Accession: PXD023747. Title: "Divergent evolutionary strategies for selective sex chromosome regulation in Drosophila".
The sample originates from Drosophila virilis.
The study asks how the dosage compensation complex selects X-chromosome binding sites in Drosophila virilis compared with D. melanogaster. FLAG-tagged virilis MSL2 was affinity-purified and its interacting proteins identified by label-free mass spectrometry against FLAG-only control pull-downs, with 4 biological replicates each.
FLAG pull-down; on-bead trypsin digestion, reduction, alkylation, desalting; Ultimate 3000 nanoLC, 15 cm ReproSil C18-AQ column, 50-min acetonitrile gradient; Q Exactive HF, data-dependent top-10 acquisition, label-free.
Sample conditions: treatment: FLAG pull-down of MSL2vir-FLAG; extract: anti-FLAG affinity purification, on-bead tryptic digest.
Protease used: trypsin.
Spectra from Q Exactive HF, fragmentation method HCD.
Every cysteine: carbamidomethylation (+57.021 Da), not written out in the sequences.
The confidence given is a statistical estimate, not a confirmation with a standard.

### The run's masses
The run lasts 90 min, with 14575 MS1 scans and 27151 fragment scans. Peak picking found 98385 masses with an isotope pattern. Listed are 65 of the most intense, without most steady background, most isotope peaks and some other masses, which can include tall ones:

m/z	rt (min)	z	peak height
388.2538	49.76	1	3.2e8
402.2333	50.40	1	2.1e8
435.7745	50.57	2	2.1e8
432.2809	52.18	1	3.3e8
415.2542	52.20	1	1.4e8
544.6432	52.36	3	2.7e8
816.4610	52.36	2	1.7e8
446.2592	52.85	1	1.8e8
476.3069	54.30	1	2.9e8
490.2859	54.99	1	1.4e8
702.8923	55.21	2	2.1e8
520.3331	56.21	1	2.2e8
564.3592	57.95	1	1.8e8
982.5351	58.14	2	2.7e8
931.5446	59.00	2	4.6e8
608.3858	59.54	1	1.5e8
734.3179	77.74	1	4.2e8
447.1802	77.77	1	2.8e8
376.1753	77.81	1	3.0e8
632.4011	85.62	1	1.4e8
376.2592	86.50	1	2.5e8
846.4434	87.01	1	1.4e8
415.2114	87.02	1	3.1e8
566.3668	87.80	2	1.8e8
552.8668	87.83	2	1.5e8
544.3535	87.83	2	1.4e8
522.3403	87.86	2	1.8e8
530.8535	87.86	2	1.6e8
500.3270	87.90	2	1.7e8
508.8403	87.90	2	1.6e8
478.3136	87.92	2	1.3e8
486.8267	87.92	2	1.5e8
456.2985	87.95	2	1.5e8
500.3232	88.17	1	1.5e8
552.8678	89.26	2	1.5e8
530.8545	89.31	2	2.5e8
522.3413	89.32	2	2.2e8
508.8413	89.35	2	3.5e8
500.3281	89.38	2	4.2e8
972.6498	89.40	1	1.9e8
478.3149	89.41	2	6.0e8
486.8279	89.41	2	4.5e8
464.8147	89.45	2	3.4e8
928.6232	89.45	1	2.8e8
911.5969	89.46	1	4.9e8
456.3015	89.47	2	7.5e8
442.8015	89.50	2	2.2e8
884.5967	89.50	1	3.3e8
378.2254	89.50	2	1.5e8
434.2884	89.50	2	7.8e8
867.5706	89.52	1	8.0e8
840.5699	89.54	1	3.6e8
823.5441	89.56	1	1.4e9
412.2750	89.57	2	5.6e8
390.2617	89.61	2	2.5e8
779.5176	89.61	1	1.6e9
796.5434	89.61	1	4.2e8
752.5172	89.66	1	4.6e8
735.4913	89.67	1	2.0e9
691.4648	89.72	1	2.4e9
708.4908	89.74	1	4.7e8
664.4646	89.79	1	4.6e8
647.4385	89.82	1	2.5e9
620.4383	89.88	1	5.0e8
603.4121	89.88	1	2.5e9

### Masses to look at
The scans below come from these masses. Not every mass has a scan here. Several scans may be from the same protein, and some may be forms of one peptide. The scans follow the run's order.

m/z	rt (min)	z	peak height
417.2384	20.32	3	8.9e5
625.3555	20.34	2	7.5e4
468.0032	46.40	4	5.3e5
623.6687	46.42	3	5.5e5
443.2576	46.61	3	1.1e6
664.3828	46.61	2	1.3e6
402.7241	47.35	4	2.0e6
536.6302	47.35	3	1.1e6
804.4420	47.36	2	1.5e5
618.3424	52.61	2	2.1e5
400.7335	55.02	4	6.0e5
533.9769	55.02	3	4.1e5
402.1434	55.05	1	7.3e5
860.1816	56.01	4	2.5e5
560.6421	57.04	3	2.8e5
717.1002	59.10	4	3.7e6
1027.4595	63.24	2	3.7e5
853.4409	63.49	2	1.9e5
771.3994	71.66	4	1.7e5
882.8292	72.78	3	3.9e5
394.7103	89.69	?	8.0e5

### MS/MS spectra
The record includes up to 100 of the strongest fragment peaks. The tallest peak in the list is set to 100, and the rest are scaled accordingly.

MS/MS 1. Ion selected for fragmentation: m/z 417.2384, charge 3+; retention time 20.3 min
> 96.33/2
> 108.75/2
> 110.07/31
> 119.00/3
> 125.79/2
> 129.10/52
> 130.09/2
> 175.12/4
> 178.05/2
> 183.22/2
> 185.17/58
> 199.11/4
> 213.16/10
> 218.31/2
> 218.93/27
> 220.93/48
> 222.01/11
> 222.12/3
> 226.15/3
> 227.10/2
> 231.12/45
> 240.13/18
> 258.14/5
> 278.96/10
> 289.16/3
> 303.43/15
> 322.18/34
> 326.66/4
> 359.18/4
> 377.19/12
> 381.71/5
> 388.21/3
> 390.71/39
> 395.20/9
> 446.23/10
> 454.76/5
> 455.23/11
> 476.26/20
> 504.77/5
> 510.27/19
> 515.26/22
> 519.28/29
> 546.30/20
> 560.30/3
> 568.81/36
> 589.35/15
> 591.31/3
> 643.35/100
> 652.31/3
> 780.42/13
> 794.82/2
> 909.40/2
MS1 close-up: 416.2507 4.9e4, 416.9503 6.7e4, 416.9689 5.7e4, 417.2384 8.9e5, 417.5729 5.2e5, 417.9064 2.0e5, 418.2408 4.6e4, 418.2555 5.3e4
Peptide candidates:
1. LVEKHPEGGRK (confidence 99%)
Source protein: 40S ribosomal protein S19a (Dvir\GJ15624, B4MAP9)
Peak labels: {"110.07": "imm H", "129.10": "y1-H2O", "130.09": "y1-NH3", "185.17": "a2", "199.11": "int. PE-CO", "213.16": "b2", "227.10": "int. PE", "240.13": "int. EK-H2O", "258.14": "int. EK", "322.18": "y6++", "377.19": "int. EKH-H2O", "381.71": "y7-H2O++", "390.71": "y7++", "395.20": "int. EKH", "454.76": "y8++", "510.27": "y9-H2O++", "519.28": "y9++", "546.30": "y5", "560.30": "y10-NH3++", "568.81": "y10++", "589.35": "b5-H2O", "643.35": "y6", "780.42": "y7"}

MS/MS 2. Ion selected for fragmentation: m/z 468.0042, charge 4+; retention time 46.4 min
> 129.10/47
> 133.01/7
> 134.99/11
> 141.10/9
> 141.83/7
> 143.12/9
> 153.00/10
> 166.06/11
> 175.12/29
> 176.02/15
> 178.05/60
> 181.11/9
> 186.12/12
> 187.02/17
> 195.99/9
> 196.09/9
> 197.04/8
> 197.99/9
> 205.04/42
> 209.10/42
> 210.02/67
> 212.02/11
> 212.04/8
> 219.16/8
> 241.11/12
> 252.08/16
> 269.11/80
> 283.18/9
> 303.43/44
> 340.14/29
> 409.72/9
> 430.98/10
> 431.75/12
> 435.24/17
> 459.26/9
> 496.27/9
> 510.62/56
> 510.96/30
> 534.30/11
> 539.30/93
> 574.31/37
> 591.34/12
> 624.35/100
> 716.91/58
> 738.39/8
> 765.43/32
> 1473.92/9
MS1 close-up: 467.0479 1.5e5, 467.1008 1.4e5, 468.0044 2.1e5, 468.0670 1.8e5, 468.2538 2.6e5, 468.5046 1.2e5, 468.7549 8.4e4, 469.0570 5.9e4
Peptide candidates:
1. MHAPGKGISQSALPYRR (confidence 99%)
Source protein: Small ribosomal subunit protein uS15 (Dvir\GJ23232, B4LZU6)
Peak labels: {"175.12": "y1", "181.11": "int. HA-CO", "186.12": "int. GK", "209.10": "int. HA", "241.11": "a2", "269.11": "b2", "283.18": "int. PGK", "340.14": "b3", "431.75": "y7++", "435.24": "y16++++", "459.26": "y12+++", "510.62": "y14+++", "534.30": "y15+++", "539.30": "y9++", "574.31": "y4-NH3", "591.34": "y4", "624.35": "y11++", "716.91": "y13++", "765.43": "y14++"}

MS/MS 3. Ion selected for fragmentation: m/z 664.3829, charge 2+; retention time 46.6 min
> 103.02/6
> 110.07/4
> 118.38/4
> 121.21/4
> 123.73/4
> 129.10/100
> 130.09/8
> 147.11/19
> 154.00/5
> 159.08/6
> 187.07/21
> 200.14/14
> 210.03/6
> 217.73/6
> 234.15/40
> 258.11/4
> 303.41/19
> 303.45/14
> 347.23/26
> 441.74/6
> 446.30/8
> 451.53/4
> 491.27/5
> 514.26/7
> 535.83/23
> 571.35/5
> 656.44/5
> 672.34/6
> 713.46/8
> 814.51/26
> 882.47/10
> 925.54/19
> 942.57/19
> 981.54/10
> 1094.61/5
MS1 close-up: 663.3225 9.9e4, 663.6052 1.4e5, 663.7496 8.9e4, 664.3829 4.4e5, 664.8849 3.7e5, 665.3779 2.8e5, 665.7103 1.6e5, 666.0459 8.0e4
Peptide candidates:
1. DAAKQTGPIVISK (confidence 99%)
Source protein: 40S ribosomal protein S19a (Dvir\GJ15624, B4MAP9)
Peak labels: {"129.10": "y1-H2O", "130.09": "y1-NH3", "147.11": "y1", "159.08": "a2", "187.07": "b2", "200.14": "int. AK", "234.15": "y2", "258.11": "b3", "347.23": "y3", "441.74": "b9++", "446.30": "y4", "491.27": "b10++", "514.26": "b5", "535.83": "y10++", "571.35": "y11++", "656.44": "y6", "672.34": "b7", "713.46": "y7", "814.51": "y8", "882.47": "b9", "925.54": "y9-NH3", "942.57": "y9", "981.54": "b10", "1094.61": "b11"}

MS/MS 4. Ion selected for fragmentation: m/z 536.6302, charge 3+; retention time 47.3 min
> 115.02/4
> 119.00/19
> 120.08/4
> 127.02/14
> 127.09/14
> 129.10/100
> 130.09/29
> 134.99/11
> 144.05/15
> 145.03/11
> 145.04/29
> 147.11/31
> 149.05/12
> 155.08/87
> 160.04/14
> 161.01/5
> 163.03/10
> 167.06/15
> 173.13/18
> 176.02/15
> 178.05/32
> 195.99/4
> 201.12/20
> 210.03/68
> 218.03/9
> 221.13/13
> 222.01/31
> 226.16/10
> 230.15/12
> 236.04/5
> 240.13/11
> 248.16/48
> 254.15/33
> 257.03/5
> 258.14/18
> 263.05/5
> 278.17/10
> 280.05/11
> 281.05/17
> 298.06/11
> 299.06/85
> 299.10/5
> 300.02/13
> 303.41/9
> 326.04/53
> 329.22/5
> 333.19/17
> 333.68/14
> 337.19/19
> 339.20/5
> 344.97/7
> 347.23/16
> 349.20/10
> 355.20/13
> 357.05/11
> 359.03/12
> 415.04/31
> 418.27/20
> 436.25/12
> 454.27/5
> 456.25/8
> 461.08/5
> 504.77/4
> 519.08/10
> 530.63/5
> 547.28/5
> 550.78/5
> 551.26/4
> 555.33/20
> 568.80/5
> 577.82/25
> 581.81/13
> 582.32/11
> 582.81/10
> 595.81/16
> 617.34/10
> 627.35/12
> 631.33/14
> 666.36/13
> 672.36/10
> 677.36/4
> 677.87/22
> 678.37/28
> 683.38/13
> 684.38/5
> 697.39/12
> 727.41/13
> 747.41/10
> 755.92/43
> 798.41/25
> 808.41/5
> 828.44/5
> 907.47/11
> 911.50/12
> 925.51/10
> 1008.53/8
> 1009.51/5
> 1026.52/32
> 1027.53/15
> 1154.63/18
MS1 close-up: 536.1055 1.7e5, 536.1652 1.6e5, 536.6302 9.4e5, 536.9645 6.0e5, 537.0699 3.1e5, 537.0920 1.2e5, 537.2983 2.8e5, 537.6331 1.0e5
Peptide candidates:
1. PGVTVKDIDQHAVTK (confidence 99%)
Source protein: 40S ribosomal protein S19a (Dvir\GJ15624, B4MAP9)
Peak labels: {"127.09": "a2", "129.10": "y1-H2O", "130.09": "y1-NH3", "147.11": "y1", "155.08": "b2", "201.12": "y4-NH3++", "226.16": "a3", "230.15": "y2-H2O", "240.13": "int. GVT-H2O", "248.16": "y2", "254.15": "b3", "258.14": "int. GVT", "278.17": "y5++", "329.22": "y3-H2O", "333.19": "y6-H2O++", "333.68": "y6-NH3++", "337.19": "b4-H2O", "347.23": "y3", "349.20": "b7++", "355.20": "b4", "418.27": "y4", "436.25": "b5-H2O", "454.27": "b5", "456.25": "y8++", "504.77": "y9-H2O++", "530.63": "precursor-H2O+++", "555.33": "y5", "568.80": "y10-H2O++", "577.82": "y10++", "595.81": "b11++", "627.35": "y11++", "631.33": "b12++", "666.36": "y6-NH3", "672.36": "b13-NH3++", "677.87": "y12++", "678.37": "y12++ isotope", "683.38": "y6", "697.39": "b7", "727.41": "y13++", "747.41": "y14-NH3++", "755.92": "y14++", "798.41": "y7", "911.50": "y8", "925.51": "b9", "1008.53": "y9-H2O", "1009.51": "y9-NH3", "1026.52": "y9", "1154.63": "y10"}

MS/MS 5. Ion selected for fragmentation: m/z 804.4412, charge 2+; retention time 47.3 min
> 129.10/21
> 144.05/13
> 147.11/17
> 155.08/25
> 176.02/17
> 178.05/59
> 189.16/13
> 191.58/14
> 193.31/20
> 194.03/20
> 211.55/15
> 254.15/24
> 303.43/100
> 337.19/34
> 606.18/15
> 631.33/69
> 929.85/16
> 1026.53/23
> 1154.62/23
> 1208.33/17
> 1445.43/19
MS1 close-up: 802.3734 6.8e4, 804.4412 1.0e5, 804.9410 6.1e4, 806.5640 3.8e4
The same neutral mass as scan 4, in a different charge state and at about the same time. The peaks in common include scan 4's b2, b3, b12++, y1, y9 and y10.
Peptide candidates:
1. PGVTVKDIDQHAVTK (confidence 90%)
Source protein: 40S ribosomal protein S19a (Dvir\GJ15624, B4MAP9)
Peak labels: {"129.10": "y1-H2O", "147.11": "y1", "155.08": "b2", "254.15": "b3", "337.19": "b4-H2O", "631.33": "b12++", "1026.53": "y9", "1154.62": "y10"}

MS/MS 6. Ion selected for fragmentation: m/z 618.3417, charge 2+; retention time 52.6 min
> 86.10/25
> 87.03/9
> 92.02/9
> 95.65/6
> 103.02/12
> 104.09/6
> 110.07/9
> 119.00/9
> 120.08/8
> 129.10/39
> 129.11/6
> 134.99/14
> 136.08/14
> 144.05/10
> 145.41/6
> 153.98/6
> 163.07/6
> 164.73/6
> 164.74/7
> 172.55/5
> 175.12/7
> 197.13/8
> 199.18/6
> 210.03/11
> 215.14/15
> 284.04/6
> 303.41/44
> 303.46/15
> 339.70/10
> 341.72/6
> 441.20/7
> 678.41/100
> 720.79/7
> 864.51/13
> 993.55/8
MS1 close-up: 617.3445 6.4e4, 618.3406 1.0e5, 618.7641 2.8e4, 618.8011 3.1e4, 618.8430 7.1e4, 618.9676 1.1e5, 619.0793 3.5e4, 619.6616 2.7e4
Peptide candidates:
1. ELESVPGVHLR (confidence 75%)
2. anything else (confidence 25%)
Source protein: Exonuclease domain-containing protein (Dvir\GJ13378, B4LIB4), if the peptide is right
Peak labels: {"86.10": "imm L/I", "110.07": "imm H", "129.11": "imm R", "175.12": "y1", "197.13": "int. VP", "215.14": "a2", "339.70": "y6++", "441.20": "b4-H2O", "678.41": "y6", "864.51": "y8", "993.55": "y9"}

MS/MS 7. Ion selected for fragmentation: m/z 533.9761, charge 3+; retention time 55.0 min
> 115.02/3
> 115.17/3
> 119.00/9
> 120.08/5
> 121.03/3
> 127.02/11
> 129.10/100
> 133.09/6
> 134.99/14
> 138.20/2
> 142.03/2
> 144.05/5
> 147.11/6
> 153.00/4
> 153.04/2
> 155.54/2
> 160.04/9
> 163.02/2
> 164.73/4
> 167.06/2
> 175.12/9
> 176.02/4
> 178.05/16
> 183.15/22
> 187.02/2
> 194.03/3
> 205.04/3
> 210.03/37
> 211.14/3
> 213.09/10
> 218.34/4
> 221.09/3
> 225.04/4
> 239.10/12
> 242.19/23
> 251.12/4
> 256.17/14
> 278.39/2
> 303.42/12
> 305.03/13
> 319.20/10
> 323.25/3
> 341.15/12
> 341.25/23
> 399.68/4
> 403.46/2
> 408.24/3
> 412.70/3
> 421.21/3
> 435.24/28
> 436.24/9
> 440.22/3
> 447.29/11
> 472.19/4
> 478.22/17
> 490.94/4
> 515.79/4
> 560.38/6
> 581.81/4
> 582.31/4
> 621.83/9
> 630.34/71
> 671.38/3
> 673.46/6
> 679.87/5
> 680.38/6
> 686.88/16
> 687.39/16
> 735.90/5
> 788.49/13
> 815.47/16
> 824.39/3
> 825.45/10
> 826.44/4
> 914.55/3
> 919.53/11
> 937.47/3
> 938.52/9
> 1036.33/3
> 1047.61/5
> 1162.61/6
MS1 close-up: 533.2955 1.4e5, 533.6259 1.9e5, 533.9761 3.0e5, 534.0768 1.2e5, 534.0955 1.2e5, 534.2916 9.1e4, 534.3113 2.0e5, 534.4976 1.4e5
Peptide candidates:
1. LKVPDQMDIIKTAK (confidence 99%)
Source protein: 40S ribosomal protein S19a (Dvir\GJ15624, B4MAP9)
Peak labels: {"129.10": "y1-H2O", "147.11": "y1", "211.14": "b4-NH3++", "242.19": "b2", "319.20": "y3", "323.25": "b3-H2O", "341.15": "int. PDQ", "341.25": "b3", "447.29": "y4", "515.79": "y9-NH3++", "560.38": "y5", "581.81": "y10++", "582.31": "y10++ isotope", "621.83": "y11-NH3++", "630.34": "y11++", "673.46": "y6", "679.87": "y12++", "680.38": "y12++ isotope", "788.49": "y7", "919.53": "y8", "1162.61": "y10"}

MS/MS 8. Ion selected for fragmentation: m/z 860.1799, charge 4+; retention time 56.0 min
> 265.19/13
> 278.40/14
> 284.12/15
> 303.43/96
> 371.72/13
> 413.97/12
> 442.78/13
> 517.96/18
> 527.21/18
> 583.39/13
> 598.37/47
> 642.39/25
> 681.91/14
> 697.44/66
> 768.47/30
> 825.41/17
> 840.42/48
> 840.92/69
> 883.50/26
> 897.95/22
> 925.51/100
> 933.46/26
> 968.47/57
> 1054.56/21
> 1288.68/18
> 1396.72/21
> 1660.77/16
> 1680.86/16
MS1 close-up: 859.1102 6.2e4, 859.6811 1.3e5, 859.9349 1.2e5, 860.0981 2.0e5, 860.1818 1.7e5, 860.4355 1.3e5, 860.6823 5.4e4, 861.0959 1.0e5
Peptide candidates:
1. NRLTIVADSNSDTIAANPADGGEVEPGEPEIKR with an M+2 precursor (confidence 55%)
2. NRLTIVADSN[+0.9840]SDTIAANPADGGEVEPGEPEIKR with an M+1 precursor (confidence 30%)
3. NRLTIVADSNSDTIAAN[+0.9840]PADGGEVEPGEPEIKR with an M+1 precursor (confidence 5%)
Either deamidation, or the instrument picked a heavier isotope.
Source protein: Exonuclease domain-containing protein (Dvir\GJ13378, B4LIB4)
Peak labels, assuming the first: {"284.12": "int. PAD", "527.21": "int. PADGGE", "598.37": "b5", "642.39": "y5", "697.44": "b6", "768.47": "b7", "840.42": "y16++", "840.92": "y16++ isotope", "883.50": "b8", "925.51": "y8", "968.47": "y19++", "1054.56": "y9", "1396.72": "y13"}

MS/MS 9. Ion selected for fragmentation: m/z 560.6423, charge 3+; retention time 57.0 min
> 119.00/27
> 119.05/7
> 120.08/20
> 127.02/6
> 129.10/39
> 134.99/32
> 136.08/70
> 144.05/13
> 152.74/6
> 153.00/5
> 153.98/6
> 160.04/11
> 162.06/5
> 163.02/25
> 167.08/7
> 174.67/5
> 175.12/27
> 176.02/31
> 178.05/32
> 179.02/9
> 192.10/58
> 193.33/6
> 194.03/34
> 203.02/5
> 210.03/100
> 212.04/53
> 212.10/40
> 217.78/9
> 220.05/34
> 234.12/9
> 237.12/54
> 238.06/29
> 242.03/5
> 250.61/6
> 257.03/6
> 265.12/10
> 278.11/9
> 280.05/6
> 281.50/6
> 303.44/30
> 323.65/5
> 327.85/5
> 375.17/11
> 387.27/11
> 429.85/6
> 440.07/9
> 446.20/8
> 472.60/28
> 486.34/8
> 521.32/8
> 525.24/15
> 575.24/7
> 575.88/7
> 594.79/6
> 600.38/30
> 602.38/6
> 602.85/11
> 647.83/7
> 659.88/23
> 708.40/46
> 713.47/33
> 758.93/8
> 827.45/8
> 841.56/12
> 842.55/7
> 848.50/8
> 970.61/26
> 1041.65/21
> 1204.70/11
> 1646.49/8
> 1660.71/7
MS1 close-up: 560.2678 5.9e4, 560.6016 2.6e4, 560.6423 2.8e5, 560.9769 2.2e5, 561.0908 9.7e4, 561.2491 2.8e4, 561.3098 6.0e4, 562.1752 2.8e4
Peptide candidates:
1. YTPNYAEKLNVIVR (confidence 99%)
Source protein: Uncharacterized protein, isoform B (Dvir\GJ21303, A0A0Q9WE59)
Peak labels: {"136.08": "imm Y", "175.12": "y1", "237.12": "a2", "265.12": "b2", "375.17": "int. PNY", "387.27": "y3", "472.60": "y12+++", "486.34": "y4", "521.32": "y9++", "575.24": "int. PNYAE", "600.38": "y5", "602.85": "y10++", "659.88": "y11++", "708.40": "y12++", "713.47": "y6", "758.93": "y13++", "841.56": "y7", "970.61": "y8", "1041.65": "y9", "1204.70": "y10"}

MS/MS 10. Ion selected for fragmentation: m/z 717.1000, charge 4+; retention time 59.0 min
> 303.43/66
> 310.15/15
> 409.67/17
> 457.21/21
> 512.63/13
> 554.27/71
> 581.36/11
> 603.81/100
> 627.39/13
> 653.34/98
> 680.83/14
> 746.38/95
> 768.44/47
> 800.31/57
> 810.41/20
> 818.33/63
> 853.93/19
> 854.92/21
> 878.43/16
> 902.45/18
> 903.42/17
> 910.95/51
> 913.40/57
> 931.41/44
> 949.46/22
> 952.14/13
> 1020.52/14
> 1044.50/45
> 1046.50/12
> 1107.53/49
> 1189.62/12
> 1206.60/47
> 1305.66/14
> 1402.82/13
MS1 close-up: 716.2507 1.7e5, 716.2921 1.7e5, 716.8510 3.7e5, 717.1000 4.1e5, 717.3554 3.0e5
Peptide candidates: no peptide assigned

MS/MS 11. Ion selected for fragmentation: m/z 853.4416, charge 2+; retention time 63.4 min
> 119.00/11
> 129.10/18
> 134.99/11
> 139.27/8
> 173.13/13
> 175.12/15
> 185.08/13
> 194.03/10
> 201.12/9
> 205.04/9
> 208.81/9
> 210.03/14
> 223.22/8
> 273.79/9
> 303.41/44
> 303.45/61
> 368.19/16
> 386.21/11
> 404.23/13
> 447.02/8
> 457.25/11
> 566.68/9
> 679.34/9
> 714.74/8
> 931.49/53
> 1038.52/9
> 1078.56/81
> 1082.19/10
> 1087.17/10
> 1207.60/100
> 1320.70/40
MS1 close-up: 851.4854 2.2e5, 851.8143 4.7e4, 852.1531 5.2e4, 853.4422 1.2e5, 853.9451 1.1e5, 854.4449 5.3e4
Peptide candidates:
1. LANSIEFGDEILTQR (confidence 90%)
Source protein: Exonuclease domain-containing protein (Dvir\GJ13378, B4LIB4)
Peak labels: {"173.13": "int. SI-CO", "175.12": "y1", "201.12": "int. SI", "368.19": "b4-H2O", "386.21": "b4", "404.23": "y3", "931.49": "y8", "1078.56": "y9", "1207.60": "y10", "1320.70": "y11"}

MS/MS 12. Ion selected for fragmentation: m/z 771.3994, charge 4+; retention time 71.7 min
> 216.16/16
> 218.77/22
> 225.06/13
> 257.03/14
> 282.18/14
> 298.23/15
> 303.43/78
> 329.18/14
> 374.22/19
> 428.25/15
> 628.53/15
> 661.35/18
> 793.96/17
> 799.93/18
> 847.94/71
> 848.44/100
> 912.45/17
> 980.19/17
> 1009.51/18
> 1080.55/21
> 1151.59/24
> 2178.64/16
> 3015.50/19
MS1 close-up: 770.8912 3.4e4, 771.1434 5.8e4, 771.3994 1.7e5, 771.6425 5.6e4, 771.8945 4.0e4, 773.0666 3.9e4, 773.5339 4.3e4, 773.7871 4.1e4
Peptide candidates:
1. VSLQIASDGADTVEPIYAVAAHFVHDAQR with an M+2 precursor (confidence 90%)
Source protein: Uncharacterized protein, isoform B (Dvir\GJ21303, A0A0Q9WE59)
Peak labels: {"282.18": "b3-H2O", "329.18": "int. SLQ", "374.22": "y3", "428.25": "b4", "661.35": "y12++", "847.94": "y15++", "848.44": "y15++ isotope", "912.45": "y16++", "1009.51": "y8", "1080.55": "y9", "1151.59": "y10"}

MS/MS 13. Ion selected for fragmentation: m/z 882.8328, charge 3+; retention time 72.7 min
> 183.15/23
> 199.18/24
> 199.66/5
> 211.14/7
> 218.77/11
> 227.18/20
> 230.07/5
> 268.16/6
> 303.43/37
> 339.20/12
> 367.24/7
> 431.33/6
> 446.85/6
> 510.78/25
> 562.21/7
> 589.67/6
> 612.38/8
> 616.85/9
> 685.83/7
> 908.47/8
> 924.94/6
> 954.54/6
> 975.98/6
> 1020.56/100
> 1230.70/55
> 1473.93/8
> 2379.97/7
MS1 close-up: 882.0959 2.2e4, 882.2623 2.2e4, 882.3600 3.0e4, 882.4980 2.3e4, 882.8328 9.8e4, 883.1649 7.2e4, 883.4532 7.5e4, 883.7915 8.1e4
Peptide candidates:
1. LLLSALQLVDEGYPIPLQGELHAR with an M+1 precursor (confidence 60%)
2. anything else (confidence 40%)
Source protein: Exonuclease domain-containing protein (Dvir\GJ13378, B4LIB4), if the peptide is right
Peak labels: {"183.15": "int. PI-CO", "199.18": "a2", "211.14": "int. PI", "227.18": "b2", "339.20": "int. PLQ", "510.78": "y9++", "1020.56": "y9", "1230.70": "y11"}

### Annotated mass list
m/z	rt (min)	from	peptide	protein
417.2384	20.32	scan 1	LVEKHPEGGRK	40S ribosomal protein S19a (B4MAP9)
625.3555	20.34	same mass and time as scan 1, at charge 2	LVEKHPEGGRK	40S ribosomal protein S19a (B4MAP9)
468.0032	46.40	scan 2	MHAPGKGISQSALPYRR	Small ribosomal subunit protein uS15 (B4LZU6)
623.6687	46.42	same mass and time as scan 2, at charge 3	MHAPGKGISQSALPYRR	Small ribosomal subunit protein uS15 (B4LZU6)
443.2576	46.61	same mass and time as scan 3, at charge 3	DAAKQTGPIVISK	40S ribosomal protein S19a (B4MAP9)
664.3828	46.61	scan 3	DAAKQTGPIVISK	40S ribosomal protein S19a (B4MAP9)
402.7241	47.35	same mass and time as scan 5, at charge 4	PGVTVKDIDQHAVTK	40S ribosomal protein S19a (B4MAP9)
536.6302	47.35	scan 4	PGVTVKDIDQHAVTK	40S ribosomal protein S19a (B4MAP9)
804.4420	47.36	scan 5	PGVTVKDIDQHAVTK	40S ribosomal protein S19a (B4MAP9)
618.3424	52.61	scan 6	ELESVPGVHLR (uncertain)	Exonuclease domain-containing protein (B4LIB4), if the peptide is right
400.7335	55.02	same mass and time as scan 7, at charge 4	LKVPDQMDIIKTAK	40S ribosomal protein S19a (B4MAP9)
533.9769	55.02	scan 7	LKVPDQMDIIKTAK	40S ribosomal protein S19a (B4MAP9)
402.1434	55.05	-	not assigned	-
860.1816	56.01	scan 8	NRLTIVADSNSDTIAANPADGGEVEPGEPEIKR with an M+2 precursor (uncertain)	Exonuclease domain-containing protein (B4LIB4)
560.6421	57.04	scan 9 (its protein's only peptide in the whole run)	YTPNYAEKLNVIVR	Uncharacterized protein, isoform B (A0A0Q9WE59) (rests on one peptide)
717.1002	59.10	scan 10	not assigned	-
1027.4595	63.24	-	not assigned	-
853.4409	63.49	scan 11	LANSIEFGDEILTQR	Exonuclease domain-containing protein (B4LIB4)
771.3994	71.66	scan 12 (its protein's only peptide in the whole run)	VSLQIASDGADTVEPIYAVAAHFVHDAQR with an M+2 precursor	Uncharacterized protein, isoform B (A0A0Q9WE59) (rests on one peptide)
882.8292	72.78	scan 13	LLLSALQLVDEGYPIPLQGELHAR with an M+1 precursor (uncertain)	Exonuclease domain-containing protein (B4LIB4), if the peptide is right
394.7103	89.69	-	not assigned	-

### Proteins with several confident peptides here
- Scans 1, 3, 4, 5 and 7: 4 peptides of 40S ribosomal protein S19a (Dvir\GJ15624, B4MAP9). These scans cover residues 2-16, 28-41, 112-122 and 144-156 of its 156 residues.
- Scans 8 and 11: 2 peptides of Exonuclease domain-containing protein (Dvir\GJ13378, B4LIB4). These scans cover residues 112-144 and 555-569 of its 735 residues. Scans 6 and 13 may belong here too.
- Scans 9 and 12: 2 peptides of Uncharacterized protein, isoform B (Dvir\GJ21303, A0A0Q9WE59). These scans cover residues 325-353 and 372-385 of its 668 residues.